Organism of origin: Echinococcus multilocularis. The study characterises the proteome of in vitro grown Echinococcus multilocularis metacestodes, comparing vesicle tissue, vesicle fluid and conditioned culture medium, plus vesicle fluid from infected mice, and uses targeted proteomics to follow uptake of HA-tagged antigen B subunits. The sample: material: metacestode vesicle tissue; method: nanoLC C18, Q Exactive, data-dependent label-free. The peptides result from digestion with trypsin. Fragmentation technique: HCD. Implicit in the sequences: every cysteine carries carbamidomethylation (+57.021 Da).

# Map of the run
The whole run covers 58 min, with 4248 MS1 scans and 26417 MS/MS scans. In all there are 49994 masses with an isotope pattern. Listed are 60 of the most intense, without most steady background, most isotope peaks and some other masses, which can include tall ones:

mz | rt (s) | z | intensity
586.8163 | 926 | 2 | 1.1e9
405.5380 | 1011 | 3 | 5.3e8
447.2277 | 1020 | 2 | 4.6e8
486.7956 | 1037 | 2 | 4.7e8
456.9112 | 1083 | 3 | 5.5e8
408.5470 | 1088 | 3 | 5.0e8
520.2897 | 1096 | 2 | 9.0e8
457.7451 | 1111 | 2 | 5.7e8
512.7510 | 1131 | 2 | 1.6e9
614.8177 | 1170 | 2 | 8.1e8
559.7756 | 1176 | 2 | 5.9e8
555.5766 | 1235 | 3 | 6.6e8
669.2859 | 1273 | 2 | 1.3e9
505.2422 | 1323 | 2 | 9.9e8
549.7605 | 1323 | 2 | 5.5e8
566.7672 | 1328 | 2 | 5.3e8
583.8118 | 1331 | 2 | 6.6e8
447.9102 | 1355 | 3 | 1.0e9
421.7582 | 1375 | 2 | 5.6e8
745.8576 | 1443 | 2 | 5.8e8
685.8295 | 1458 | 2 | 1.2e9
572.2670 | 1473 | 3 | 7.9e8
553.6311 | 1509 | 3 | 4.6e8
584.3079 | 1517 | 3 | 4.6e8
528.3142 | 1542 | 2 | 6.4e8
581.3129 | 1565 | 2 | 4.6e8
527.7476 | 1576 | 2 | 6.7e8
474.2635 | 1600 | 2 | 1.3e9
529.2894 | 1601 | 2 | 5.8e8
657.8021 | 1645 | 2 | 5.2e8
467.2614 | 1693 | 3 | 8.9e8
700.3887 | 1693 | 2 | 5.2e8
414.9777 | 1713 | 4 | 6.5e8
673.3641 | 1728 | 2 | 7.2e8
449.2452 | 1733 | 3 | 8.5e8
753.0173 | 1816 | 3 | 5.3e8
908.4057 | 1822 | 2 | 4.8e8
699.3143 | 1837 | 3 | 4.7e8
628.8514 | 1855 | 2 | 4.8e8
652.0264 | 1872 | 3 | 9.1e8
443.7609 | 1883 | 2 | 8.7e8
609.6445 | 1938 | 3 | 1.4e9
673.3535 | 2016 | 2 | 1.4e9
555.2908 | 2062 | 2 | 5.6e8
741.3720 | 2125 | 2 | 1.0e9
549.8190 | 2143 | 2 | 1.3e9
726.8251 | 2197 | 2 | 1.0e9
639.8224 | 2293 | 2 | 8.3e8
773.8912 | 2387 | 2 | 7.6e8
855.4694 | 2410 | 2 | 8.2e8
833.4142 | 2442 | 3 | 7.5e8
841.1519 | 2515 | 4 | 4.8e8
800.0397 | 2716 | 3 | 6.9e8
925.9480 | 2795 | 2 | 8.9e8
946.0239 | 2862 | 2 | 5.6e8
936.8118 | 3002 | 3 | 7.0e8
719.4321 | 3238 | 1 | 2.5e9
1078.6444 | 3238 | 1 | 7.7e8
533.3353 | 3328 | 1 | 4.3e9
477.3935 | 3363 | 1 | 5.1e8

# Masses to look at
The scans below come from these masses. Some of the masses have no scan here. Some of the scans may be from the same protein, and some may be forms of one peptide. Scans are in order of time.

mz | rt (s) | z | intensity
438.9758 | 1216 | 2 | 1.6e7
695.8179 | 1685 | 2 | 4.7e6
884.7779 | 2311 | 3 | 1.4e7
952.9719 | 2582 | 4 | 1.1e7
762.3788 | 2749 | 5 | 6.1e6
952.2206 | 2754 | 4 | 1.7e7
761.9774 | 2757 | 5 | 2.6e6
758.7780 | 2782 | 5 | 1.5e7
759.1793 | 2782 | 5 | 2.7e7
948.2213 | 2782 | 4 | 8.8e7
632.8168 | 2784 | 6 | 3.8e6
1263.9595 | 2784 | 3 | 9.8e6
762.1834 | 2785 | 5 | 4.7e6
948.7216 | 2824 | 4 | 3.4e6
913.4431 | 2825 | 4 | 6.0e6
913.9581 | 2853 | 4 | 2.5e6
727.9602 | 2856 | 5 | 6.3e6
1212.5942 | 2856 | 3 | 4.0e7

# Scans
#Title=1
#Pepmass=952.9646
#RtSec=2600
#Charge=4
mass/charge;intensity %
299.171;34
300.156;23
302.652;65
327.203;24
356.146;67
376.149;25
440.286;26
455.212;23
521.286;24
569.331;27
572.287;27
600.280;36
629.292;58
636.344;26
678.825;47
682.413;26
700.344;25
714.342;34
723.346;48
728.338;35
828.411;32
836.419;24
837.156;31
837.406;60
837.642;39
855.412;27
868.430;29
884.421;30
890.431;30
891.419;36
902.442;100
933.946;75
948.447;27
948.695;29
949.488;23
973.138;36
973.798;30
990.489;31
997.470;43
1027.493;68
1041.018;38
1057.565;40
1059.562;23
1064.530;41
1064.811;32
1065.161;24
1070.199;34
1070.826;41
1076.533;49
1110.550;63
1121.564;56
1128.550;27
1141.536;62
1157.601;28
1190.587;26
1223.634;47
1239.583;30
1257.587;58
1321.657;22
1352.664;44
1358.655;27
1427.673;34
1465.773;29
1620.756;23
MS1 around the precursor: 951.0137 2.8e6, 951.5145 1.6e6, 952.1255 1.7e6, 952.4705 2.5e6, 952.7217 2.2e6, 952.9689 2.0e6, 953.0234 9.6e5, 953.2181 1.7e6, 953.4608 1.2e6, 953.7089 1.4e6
Assignment: EMSRPVTTPEEVAQ(deam)VATISANGDTSIGDLISDAM(ox)KR as its M+2 isotope
Est. probability: 0.80
Other possibilities: EMSRPVTTPEEVAQVATISANGDTSIGDLISDAM(ox)KR as its M+3 isotope, 0.10
Matched peaks (top candidate): [(902.442, "b8"), (933.946, "y18^2"), (356.146, "internal PEE"), (1257.587, "b11"), (629.292, "b11^2"), (1121.564, "y10"), (1076.533, "y21^2"), (723.346, "y6"), (678.825, "b12^2"), (1064.530, "y9"), (1057.565, "y10-64"), (1041.018, "y20^2"), (714.342, "b13^2"), (1427.673, "b13"), (828.411, "b15^2"), (990.489, "y19^2"), (884.421, "b8-18"), (1239.583, "b11-18"), (890.431, "y17^2"), (1128.550, "b10"), (855.412, "b16-17^2"), (1190.587, "y23^2"), (700.344, "b6"), (836.419, "y7"), (521.286, "y4"), (455.212, "internal PEEV"), (300.156, "internal TTP")]

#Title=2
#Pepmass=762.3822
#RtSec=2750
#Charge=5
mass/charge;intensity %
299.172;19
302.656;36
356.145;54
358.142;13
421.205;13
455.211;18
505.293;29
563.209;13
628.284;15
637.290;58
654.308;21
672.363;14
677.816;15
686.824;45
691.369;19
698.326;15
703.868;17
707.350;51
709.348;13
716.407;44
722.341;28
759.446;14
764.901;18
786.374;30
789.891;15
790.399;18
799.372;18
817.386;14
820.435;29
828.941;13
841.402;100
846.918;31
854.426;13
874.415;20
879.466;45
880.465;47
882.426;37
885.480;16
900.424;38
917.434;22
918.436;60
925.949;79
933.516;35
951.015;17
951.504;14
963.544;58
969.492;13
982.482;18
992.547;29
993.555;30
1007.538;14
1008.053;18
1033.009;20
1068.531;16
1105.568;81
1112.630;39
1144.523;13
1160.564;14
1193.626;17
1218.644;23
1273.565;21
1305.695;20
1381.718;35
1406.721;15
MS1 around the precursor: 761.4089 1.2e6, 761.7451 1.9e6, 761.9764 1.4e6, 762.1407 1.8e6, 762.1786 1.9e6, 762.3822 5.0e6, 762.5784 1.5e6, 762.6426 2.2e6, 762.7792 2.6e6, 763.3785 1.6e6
Assignment: EM(ox)SRPVTTPEEVAQVATISANGDTSIGDLISDAMKR as its M+2 isotope
Est. probability: 0.99
Other possibilities: -
Matched peaks: [(1105.568, "y10"), (925.949, "y18^2"), (918.436, "b8"), (637.290, "b11^2"), (356.145, "internal PEE"), (707.350, "y6"), (686.824, "b12^2"), (900.424, "b8-18"), (882.426, "y17^2"), (933.516, "y8"), (846.918, "y16^2"), (786.374, "b14^2"), (820.435, "y7"), (505.293, "y4"), (722.341, "b13^2"), (1218.644, "y11"), (917.434, "y18-17^2"), (654.308, "internal PEEVAQ"), (1273.565, "b11"), (1033.009, "y20^2"), (1305.695, "y12"), (299.172, "internal VAQ"), (455.211, "internal PEEV"), (799.372, "b7-18"), (982.482, "y19^2"), (790.399, "y15^2+i"), (703.868, "y13^2"), (1068.531, "y21^2"), (677.816, "b12-18^2"), (628.284, "b11-18^2"), (1406.721, "y13"), (789.891, "y15^2"), (698.326, "b6-18"), (817.386, "b7"), (1144.523, "b10"), (969.492, "b18-18^2")]

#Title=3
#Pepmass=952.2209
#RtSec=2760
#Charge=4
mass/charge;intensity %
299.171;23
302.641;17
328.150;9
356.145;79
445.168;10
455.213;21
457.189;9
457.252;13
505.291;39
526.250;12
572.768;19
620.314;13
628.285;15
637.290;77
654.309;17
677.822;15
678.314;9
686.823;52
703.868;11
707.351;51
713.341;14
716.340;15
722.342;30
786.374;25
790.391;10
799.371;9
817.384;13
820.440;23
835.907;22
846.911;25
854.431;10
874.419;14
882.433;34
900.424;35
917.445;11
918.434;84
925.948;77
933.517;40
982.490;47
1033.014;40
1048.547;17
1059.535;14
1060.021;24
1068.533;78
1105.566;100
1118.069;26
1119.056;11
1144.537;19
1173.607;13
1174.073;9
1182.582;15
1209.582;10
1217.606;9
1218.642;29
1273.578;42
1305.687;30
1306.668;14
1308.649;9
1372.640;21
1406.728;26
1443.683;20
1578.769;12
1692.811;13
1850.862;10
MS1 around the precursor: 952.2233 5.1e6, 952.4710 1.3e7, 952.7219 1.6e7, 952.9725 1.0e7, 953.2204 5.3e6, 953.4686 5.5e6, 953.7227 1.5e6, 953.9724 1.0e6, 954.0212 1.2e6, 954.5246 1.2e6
Assignment: EM(ox)SRPVTTPEEVAQVATISANGDTSIGDLISDAMKR
Est. probability: 0.99
Other possibilities: -
Matched peaks: [(1105.566, "y10"), (918.434, "b8"), (356.145, "internal PEE"), (1068.533, "y21^2"), (637.290, "b11^2"), (925.948, "y18^2"), (686.823, "b12^2"), (707.351, "y6"), (982.490, "y19^2"), (1273.578, "b11"), (933.517, "y8"), (1033.014, "y20^2"), (505.291, "y4"), (900.424, "b8-18"), (882.433, "y17^2"), (722.342, "b13^2"), (1305.687, "y12"), (1218.642, "y11"), (1406.728, "y13"), (1118.069, "y22^2"), (846.911, "y16^2"), (786.374, "b14^2"), (1060.021, "y21-17^2"), (820.440, "y7"), (299.171, "internal VAQ"), (835.907, "b15^2"), (455.213, "internal PEEV"), (1372.640, "b12"), (1443.683, "b13"), (1144.537, "b10"), (572.768, "b10^2"), (654.309, "internal PEEVAQ"), (1048.547, "y9"), (677.822, "b12-18^2"), (716.340, "b6"), (628.285, "b11-18^2"), (1059.535, "y21-18^2"), (713.341, "b13-18^2"), (620.314, "y5"), (817.384, "b7"), (1692.811, "y16"), (1578.769, "y15"), (526.250, "internal PEEVA"), (703.868, "y13^2"), (917.445, "y18-17^2"), (1850.862, "y18"), (854.431, "b8-64"), (328.150, "internal TPE"), (1308.649, "b12-64"), (678.314, "b12-17^2"), (1217.606, "y24^2"), (457.189, "internal TPEE"), (799.371, "b7-18")]

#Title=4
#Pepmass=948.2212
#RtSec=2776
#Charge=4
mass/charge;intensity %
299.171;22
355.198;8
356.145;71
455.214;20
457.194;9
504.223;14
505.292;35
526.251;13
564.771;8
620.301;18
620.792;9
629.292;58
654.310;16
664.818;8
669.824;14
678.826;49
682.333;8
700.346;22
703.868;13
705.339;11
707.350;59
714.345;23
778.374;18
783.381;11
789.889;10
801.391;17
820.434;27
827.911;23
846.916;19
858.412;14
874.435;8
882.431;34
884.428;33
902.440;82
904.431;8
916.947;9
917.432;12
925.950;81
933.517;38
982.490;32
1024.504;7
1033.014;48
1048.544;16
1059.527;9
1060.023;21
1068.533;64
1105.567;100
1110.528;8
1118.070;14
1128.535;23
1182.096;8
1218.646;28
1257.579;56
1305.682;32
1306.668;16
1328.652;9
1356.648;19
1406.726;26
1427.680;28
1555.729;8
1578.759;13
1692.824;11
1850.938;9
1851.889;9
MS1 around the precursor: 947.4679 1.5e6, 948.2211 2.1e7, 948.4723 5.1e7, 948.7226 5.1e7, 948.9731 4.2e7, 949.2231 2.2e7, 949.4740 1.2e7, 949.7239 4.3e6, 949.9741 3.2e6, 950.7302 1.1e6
Relative to scan 3, this peptide measures about 16.00 Da lighter. Recurring here: that scan's y16, y16^2, y17^2, y18^2, y19^2, y20^2, y21^2 and y22^2. Moved by the same mass, divided by the ion's charge: that scan's b6 to 700.346, b7 to 801.391, b8 to 902.440, b10 to 1128.535, b10^2 to 564.771.
Assignment: EMSRPVTTPEEVAQVATISANGDTSIGDLISDAMKR
Est. probability: 0.99
Other possibilities: -
Matched peaks: [(1105.567, "y10"), (902.440, "b8"), (925.950, "y18^2"), (356.145, "internal PEE"), (1068.533, "y21^2"), (707.350, "y6"), (629.292, "b11^2"), (1257.579, "b11"), (678.826, "b12^2"), (1033.014, "y20^2"), (933.517, "y8"), (505.292, "y4"), (882.431, "y17^2"), (884.428, "b8-18"), (982.490, "y19^2"), (1305.682, "y12"), (1218.646, "y11"), (1427.680, "b13"), (820.434, "y7"), (1406.726, "y13"), (1128.535, "b10"), (827.911, "b15^2"), (714.345, "b13^2"), (299.171, "internal VAQ"), (700.346, "b6"), (1060.023, "y21-17^2"), (455.214, "internal PEEV"), (846.916, "y16^2"), (1356.648, "b12"), (778.374, "b14^2"), (801.391, "b7"), (654.310, "internal PEEVAQ"), (1048.544, "y9"), (669.824, "b12-18^2"), (1118.070, "y22^2"), (504.223, "b4"), (703.868, "y13^2"), (526.251, "internal PEEVA"), (917.432, "y18-17^2"), (705.339, "b13-18^2"), (1692.824, "y16"), (783.381, "b7-18"), (789.889, "y15^2"), (916.947, "y18-18^2"), (1059.527, "y21-18^2"), (1328.652, "a12"), (457.194, "internal TPEE"), (564.771, "b10^2"), (682.333, "b6-18"), (1555.729, "b14"), (1110.528, "b10-18"), (1182.096, "y23^2"), (1024.504, "y20-17^2")]

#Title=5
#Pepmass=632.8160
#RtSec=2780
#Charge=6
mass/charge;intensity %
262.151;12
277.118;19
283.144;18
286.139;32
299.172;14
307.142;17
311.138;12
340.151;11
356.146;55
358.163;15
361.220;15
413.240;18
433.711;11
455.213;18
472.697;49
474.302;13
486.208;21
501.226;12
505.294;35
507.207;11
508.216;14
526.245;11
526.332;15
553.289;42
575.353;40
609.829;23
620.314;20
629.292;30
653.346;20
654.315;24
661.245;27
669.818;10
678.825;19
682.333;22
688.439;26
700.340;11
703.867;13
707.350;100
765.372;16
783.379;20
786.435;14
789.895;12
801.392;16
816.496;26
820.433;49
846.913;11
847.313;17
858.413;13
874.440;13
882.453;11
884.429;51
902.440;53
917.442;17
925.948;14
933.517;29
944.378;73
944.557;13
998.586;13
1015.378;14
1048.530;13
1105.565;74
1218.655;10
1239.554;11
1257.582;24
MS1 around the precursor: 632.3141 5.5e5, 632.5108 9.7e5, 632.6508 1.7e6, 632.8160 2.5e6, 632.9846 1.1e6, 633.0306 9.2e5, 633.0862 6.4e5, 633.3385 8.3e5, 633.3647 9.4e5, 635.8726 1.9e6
Assignment: EMSRPVTTPEEVAQVATISANGDTSIGDLISDAMKR as its M+2 isotope
Est. probability: 0.85
Other possibilities: EMSRPVTTPEEVAQ(deam)VATISANGDTSIGDLISDAMKR as its M+1 isotope, 0.10
Matched peaks (top candidate): [(707.350, "y6"), (1105.565, "y10"), (356.146, "internal PEE"), (902.440, "b8"), (884.429, "b8-18"), (820.433, "y7"), (553.289, "y10^2"), (505.294, "y4"), (286.139, "internal IGD"), (629.292, "b11^2"), (933.517, "y8"), (1257.582, "b11"), (609.829, "y11^2"), (682.333, "b6-18"), (486.208, "b4-18"), (620.314, "y5"), (653.346, "y12^2"), (783.379, "b7-18"), (678.825, "b12^2"), (455.213, "internal PEEV"), (917.442, "y18-17^2"), (801.392, "b7"), (358.163, "internal EEV"), (925.948, "y18^2"), (299.172, "internal VAQ"), (874.440, "a8"), (703.867, "y13^2"), (789.895, "y15^2"), (340.151, "internal EEV-18"), (846.913, "y16^2"), (700.340, "b6"), (1218.655, "y11"), (669.818, "b12-18^2")]

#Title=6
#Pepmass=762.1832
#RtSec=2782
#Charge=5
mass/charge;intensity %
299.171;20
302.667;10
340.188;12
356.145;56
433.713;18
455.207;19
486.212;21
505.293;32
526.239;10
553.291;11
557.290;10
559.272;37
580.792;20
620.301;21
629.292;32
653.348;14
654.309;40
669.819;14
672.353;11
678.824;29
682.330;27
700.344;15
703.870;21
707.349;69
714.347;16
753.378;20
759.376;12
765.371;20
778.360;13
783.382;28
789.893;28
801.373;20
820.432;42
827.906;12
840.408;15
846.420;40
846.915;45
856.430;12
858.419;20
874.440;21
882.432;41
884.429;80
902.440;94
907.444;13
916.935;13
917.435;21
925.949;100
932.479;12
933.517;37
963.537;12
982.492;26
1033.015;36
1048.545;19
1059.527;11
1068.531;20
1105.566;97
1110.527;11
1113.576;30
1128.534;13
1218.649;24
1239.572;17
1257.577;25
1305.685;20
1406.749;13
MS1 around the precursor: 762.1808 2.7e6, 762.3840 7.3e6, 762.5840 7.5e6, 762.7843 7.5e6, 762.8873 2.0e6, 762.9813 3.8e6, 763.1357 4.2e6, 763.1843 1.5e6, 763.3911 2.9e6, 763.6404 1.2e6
Assignment: EMSRPVTTP(ox)EEVAQVATISANGDTSIGDLISDAMKR as its M+1 isotope
Est. probability: 0.90
Other possibilities: -
Matched peaks: [(925.949, "y18^2"), (1105.566, "y10"), (902.440, "b8"), (884.429, "b8-18"), (707.349, "y6"), (846.915, "y16^2"), (820.432, "y7"), (882.432, "y17^2"), (933.517, "y8"), (1033.015, "y20^2"), (505.293, "y4"), (783.382, "b7-18"), (789.893, "y15^2"), (682.330, "b6-18"), (982.492, "y19^2"), (1218.649, "y11"), (486.212, "b4-18"), (874.440, "a8"), (703.870, "y13^2"), (917.435, "y18-17^2"), (299.171, "internal VAQ"), (1068.531, "y21^2"), (1305.685, "y12"), (1048.545, "y9"), (700.344, "b6"), (653.348, "y12^2"), (916.935, "y18-18^2"), (672.353, "a6"), (1059.527, "y21-18^2"), (553.291, "y10^2")]

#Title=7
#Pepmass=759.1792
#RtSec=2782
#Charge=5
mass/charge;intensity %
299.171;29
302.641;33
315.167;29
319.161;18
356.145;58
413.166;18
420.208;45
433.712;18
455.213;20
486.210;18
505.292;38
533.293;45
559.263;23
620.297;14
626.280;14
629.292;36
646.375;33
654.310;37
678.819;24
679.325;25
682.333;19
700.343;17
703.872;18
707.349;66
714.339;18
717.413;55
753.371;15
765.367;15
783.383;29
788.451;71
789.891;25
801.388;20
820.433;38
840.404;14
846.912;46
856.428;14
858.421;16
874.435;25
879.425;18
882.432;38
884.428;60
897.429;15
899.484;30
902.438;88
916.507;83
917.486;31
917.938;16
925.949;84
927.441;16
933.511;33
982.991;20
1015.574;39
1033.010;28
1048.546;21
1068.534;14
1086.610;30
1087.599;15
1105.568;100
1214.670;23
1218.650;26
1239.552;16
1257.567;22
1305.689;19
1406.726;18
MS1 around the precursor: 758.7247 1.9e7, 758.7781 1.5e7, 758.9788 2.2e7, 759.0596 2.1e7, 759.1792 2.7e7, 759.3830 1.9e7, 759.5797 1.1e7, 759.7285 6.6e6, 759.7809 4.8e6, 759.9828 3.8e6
Assignment: EMSRPVTTPEEVAQVATISANGDTSIGDLISDAMKR as its M+2 isotope
Est. probability: 0.98
Other possibilities: -
Matched peaks: [(1105.568, "y10"), (902.438, "b8"), (925.949, "y18^2"), (707.349, "y6"), (884.428, "b8-18"), (356.145, "internal PEE"), (846.912, "y16^2"), (820.433, "y7"), (505.292, "y4"), (882.432, "y17^2"), (654.310, "internal PEEVAQ"), (629.292, "b11^2"), (933.511, "y8"), (783.383, "b7-18"), (299.171, "internal VAQ"), (1033.010, "y20^2"), (1218.650, "y11"), (679.325, "b12^2+i"), (789.891, "y15^2"), (678.819, "b12^2"), (1257.567, "b11"), (1048.546, "y9"), (455.213, "internal PEEV"), (801.388, "b7"), (1305.689, "y12"), (682.333, "b6-18"), (1406.726, "y13"), (486.210, "b4-18"), (703.872, "y13^2"), (714.339, "b13^2"), (700.343, "b6"), (1239.552, "b11-18"), (1068.534, "y21^2")]

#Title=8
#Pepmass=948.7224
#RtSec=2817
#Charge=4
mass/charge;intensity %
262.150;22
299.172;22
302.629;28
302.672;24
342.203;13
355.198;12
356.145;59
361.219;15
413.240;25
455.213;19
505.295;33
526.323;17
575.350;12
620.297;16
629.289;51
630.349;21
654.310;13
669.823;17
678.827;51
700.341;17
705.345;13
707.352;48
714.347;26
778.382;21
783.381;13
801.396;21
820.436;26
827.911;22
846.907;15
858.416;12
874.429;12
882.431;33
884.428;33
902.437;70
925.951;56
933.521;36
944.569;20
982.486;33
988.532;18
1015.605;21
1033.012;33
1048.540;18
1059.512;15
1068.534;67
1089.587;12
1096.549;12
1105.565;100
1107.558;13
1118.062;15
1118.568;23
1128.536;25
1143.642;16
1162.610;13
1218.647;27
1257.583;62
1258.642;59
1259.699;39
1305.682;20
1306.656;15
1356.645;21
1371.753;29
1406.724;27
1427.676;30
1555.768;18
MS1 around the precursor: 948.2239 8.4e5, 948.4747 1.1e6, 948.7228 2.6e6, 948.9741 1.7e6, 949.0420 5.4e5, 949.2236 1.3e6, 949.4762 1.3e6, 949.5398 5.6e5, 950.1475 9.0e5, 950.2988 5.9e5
Assignment: EMSRPVTTPEEVAQVATISANGDTSIGDLISDAMKR as its M+2 isotope
Est. probability: 0.99
Other possibilities: -
Matched peaks: [(1105.565, "y10"), (902.437, "b8"), (1068.534, "y21^2"), (1257.583, "b11"), (356.145, "internal PEE"), (1258.642, "y25-17^2"), (925.951, "y18^2"), (629.289, "b11^2"), (678.827, "b12^2"), (707.352, "y6"), (933.521, "y8"), (982.486, "y19^2"), (884.428, "b8-18"), (882.431, "y17^2"), (505.295, "y4"), (1033.012, "y20^2"), (1427.676, "b13"), (1218.647, "y11"), (1406.724, "y13"), (714.347, "b13^2"), (820.436, "y7"), (1128.536, "b10"), (1118.568, "y22^2+i"), (299.172, "internal VAQ"), (827.911, "b15^2"), (1356.645, "b12"), (778.382, "b14^2"), (801.396, "b7"), (1305.682, "y12"), (455.213, "internal PEEV"), (1048.540, "y9"), (1555.768, "b14"), (700.341, "b6"), (669.823, "b12-18^2"), (620.297, "b11-18^2"), (1118.062, "y22^2"), (846.907, "y16^2"), (1059.512, "y21-18^2"), (654.310, "internal PEEVAQ"), (783.381, "b7-18"), (705.345, "b13-18^2"), (342.203, "internal DLI")]

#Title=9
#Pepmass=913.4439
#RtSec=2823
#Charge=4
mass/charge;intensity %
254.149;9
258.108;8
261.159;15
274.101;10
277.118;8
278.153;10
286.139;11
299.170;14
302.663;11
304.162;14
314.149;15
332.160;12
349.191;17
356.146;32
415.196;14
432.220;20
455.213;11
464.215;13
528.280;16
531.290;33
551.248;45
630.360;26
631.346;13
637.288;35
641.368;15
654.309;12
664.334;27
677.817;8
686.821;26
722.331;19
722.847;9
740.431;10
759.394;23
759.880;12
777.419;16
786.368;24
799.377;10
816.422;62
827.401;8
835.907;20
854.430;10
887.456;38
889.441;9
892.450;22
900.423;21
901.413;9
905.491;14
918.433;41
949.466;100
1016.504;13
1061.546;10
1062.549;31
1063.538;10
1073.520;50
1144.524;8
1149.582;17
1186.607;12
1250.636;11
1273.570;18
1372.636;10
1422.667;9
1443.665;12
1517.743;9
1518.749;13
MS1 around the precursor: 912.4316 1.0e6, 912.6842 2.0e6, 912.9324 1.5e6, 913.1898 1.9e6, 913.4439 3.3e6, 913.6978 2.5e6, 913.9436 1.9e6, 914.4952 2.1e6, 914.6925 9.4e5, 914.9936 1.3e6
Assignment: EM(ox)SRPVTTPEEVAQVATISANGDTSIGDLISDAMK as its M+1 isotope
Est. probability: 0.60
Other possibilities: EM(ox)SRPVTTPEEVAQVATISAN(deam)GDTSIGDLISDAMK, 0.40
Matched peaks (top candidate): [(949.466, "y9"), (551.248, "y5"), (918.433, "b8"), (637.288, "b11^2"), (356.146, "internal PEE"), (1062.549, "y10"), (664.334, "y6"), (686.821, "b12^2"), (786.368, "b14^2"), (759.394, "y7-18"), (892.450, "y8"), (900.423, "b8-18"), (835.907, "b15^2"), (722.331, "b13^2"), (1273.570, "b11"), (1149.582, "y11"), (349.191, "y3"), (777.419, "y7"), (299.170, "internal VAQ"), (464.215, "y4"), (654.309, "internal PEEVAQ"), (1443.665, "b13"), (332.160, "y3-17"), (1250.636, "y12"), (455.213, "internal PEEV"), (286.139, "internal IGD"), (1372.636, "b12"), (854.430, "b8-64"), (799.377, "b7-18"), (278.153, "y2"), (274.101, "internal GDT"), (1422.667, "y14"), (901.413, "b8-17"), (1144.524, "b10"), (677.817, "b12-18^2"), (827.401, "b15-17^2")]

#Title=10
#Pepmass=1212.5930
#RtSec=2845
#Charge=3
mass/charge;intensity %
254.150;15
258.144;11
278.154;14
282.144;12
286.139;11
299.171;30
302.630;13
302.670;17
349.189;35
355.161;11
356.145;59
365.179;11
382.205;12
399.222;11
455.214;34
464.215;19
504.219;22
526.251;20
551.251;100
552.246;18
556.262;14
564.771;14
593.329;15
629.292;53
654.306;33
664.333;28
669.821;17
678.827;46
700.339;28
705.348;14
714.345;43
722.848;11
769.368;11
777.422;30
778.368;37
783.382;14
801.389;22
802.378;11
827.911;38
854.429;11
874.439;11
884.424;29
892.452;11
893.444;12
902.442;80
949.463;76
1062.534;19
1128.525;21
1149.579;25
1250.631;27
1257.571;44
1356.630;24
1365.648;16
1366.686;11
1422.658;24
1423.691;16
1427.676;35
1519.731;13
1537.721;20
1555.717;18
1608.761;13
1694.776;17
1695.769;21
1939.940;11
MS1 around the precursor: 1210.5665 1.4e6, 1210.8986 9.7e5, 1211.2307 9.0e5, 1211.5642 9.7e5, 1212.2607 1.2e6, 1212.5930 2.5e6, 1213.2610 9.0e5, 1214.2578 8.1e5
Assignment: EMSRPVTTPEEVAQVATISANGDTSIGDLISDAMK as its M+2 isotope
Est. probability: 0.80
Other possibilities: EMSRPVTTPEEVAQVATISAN(deam)GDTSIGDLISDAMK as its M+1 isotope, 0.20
Matched peaks (top candidate): [(551.251, "y5"), (902.442, "b8"), (949.463, "y9"), (356.145, "internal PEE"), (629.292, "b11^2"), (678.827, "b12^2"), (1257.571, "b11"), (714.345, "b13^2"), (827.911, "b15^2"), (778.368, "b14^2"), (349.189, "y3"), (1427.676, "b13"), (455.214, "internal PEEV"), (654.306, "internal PEEVAQ"), (777.422, "y7"), (299.171, "internal VAQ"), (884.424, "b8-18"), (664.333, "y6"), (700.339, "b6"), (1250.631, "y12"), (1149.579, "y11"), (1356.630, "b12"), (1422.658, "y14"), (504.219, "b4"), (801.389, "b7"), (1695.769, "y17+i"), (1128.525, "b10"), (1537.721, "b14-18"), (526.251, "internal PEEVA"), (1062.534, "y10"), (464.215, "y4"), (1555.717, "b14"), (1694.776, "y17"), (669.821, "b12-18^2"), (1365.648, "y13"), (564.771, "b10^2"), (556.262, "b10-17^2"), (705.348, "b13-18^2"), (278.154, "y2"), (783.382, "b7-18"), (399.222, "internal PVTT"), (769.368, "b14-18^2"), (892.452, "y8"), (874.439, "y8-18"), (854.429, "b16-18^2"), (286.139, "internal IGD"), (1366.686, "y27^2"), (258.144, "internal SIG")]

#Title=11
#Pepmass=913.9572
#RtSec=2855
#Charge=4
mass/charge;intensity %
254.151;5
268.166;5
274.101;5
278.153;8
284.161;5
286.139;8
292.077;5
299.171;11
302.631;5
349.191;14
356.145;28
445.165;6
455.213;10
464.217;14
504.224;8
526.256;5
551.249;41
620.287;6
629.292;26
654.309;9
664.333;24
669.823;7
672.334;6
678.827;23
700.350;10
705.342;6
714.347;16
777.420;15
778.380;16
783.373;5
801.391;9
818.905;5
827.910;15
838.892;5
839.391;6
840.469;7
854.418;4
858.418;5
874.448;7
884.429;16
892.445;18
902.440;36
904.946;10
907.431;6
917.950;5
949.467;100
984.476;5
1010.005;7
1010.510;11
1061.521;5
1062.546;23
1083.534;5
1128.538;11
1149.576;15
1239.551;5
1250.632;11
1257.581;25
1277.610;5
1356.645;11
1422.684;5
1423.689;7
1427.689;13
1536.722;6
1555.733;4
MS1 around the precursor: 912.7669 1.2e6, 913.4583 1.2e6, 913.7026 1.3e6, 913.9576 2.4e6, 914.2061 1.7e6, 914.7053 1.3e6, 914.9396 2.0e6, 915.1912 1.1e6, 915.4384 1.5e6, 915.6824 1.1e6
Assignment: EMSRPVTTP(ox)EEVAQVATISANGDTSIGDLISDAMK as its M+3 isotope
Est. probability: 0.90
Other possibilities: -
Matched peaks: [(949.467, "y9"), (551.249, "y5"), (902.440, "b8"), (664.333, "y6"), (1062.546, "y10"), (892.445, "y8"), (884.429, "b8-18"), (1149.576, "y11"), (777.420, "y7"), (464.217, "y4"), (349.191, "y3"), (1250.632, "y12"), (299.171, "internal VAQ"), (700.350, "b6"), (801.391, "b7"), (278.153, "y2"), (286.139, "internal IGD"), (504.224, "b4"), (1423.689, "y14+i"), (874.448, "a8"), (1536.722, "y15"), (839.391, "y17-17^2"), (1422.684, "y14"), (274.101, "internal GDT"), (838.892, "y17-18^2")]

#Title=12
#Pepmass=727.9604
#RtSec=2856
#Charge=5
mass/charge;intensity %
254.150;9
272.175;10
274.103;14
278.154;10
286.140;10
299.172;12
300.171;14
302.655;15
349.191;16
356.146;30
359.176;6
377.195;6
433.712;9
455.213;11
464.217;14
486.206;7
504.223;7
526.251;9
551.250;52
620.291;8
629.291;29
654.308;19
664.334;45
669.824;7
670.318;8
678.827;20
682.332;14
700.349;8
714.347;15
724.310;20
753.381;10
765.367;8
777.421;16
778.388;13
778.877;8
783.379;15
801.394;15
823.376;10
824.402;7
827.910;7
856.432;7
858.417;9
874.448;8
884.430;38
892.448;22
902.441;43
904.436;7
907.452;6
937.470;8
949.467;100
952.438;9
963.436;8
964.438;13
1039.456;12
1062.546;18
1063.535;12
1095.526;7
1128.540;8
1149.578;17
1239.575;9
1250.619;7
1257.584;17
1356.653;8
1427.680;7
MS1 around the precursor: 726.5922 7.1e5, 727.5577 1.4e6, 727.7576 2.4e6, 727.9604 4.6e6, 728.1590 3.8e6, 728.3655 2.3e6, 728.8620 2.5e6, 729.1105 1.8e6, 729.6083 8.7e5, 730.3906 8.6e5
Assignment: EMSRPVTTPEEVAQVATISANGDTSIGDLISDAMK as its M+2 isotope
Est. probability: 0.95
Other possibilities: -
Matched peaks: [(949.467, "y9"), (551.250, "y5"), (664.334, "y6"), (902.441, "b8"), (884.430, "b8-18"), (356.146, "internal PEE"), (629.291, "b11^2"), (892.448, "y8"), (678.827, "b12^2"), (654.308, "internal PEEVAQ"), (1062.546, "y10"), (1149.578, "y11"), (1257.584, "b11"), (777.421, "y7"), (349.191, "y3"), (783.379, "b7-18"), (714.347, "b13^2"), (801.394, "b7"), (464.217, "y4"), (682.332, "b6-18"), (274.103, "internal GDT"), (778.388, "b14^2"), (299.172, "internal VAQ"), (455.213, "internal PEEV"), (286.140, "internal IGD"), (278.154, "y2"), (1239.575, "b11-18"), (526.251, "internal PEEVA"), (1356.653, "b12"), (620.291, "b11-18^2"), (700.349, "b6"), (1128.540, "b10"), (670.318, "b12-17^2"), (874.448, "y8-18"), (827.910, "b15^2"), (486.206, "b4-18"), (904.436, "y18^2"), (1427.680, "b13"), (1250.619, "y12"), (669.824, "b12-18^2"), (1095.526, "y22-17^2"), (504.223, "b4")]

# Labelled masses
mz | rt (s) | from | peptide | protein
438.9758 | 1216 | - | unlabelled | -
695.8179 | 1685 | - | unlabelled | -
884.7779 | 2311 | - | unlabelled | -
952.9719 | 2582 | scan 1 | EMSRPVTTPEEVAQ(deam)VATISANGDTSIGDLISDAM(ox)KR as its M+2 isotope (uncertain) | Heat shock protein 60 (A0A068XUP7)
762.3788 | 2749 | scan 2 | EM(ox)SRPVTTPEEVAQVATISANGDTSIGDLISDAMKR as its M+2 isotope | Heat shock protein 60 (A0A068XUP7)
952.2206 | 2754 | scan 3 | EM(ox)SRPVTTPEEVAQVATISANGDTSIGDLISDAMKR | Heat shock protein 60 (A0A068XUP7)
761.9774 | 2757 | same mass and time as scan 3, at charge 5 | EM(ox)SRPVTTPEEVAQVATISANGDTSIGDLISDAMKR | Heat shock protein 60 (A0A068XUP7)
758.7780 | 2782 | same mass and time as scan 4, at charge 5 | EMSRPVTTPEEVAQVATISANGDTSIGDLISDAMKR | Heat shock protein 60 (A0A068XUP7)
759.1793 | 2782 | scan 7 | EMSRPVTTPEEVAQVATISANGDTSIGDLISDAMKR as its M+2 isotope | Heat shock protein 60 (A0A068XUP7)
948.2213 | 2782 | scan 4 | EMSRPVTTPEEVAQVATISANGDTSIGDLISDAMKR | Heat shock protein 60 (A0A068XUP7)
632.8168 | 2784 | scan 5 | EMSRPVTTPEEVAQVATISANGDTSIGDLISDAMKR as its M+2 isotope | Heat shock protein 60 (A0A068XUP7)
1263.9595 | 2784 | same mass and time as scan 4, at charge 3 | EMSRPVTTPEEVAQVATISANGDTSIGDLISDAMKR | Heat shock protein 60 (A0A068XUP7)
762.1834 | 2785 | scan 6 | EMSRPVTTP(ox)EEVAQVATISANGDTSIGDLISDAMKR as its M+1 isotope | Heat shock protein 60 (A0A068XUP7)
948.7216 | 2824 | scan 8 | EMSRPVTTPEEVAQVATISANGDTSIGDLISDAMKR as its M+2 isotope | Heat shock protein 60 (A0A068XUP7)
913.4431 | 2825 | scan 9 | EM(ox)SRPVTTPEEVAQVATISANGDTSIGDLISDAMK as its M+1 isotope (uncertain) | Heat shock protein 60 (A0A068XUP7)
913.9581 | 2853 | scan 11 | EMSRPVTTP(ox)EEVAQVATISANGDTSIGDLISDAMK as its M+3 isotope | Heat shock protein 60 (A0A068XUP7)
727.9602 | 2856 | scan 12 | EMSRPVTTPEEVAQVATISANGDTSIGDLISDAMK as its M+2 isotope | Heat shock protein 60 (A0A068XUP7)
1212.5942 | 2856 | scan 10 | EMSRPVTTPEEVAQVATISANGDTSIGDLISDAMK as its M+2 isotope (uncertain) | Heat shock protein 60 (A0A068XUP7)

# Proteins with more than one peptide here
- Scans 1, 2, 3, 4, 5, 6, 7, 8, 9, 10, 11 and 12: 2 peptides of Heat shock protein 60 (EmuJ_001190900, A0A068XUP7). These scans cover residues 153-188 of its 568 residues.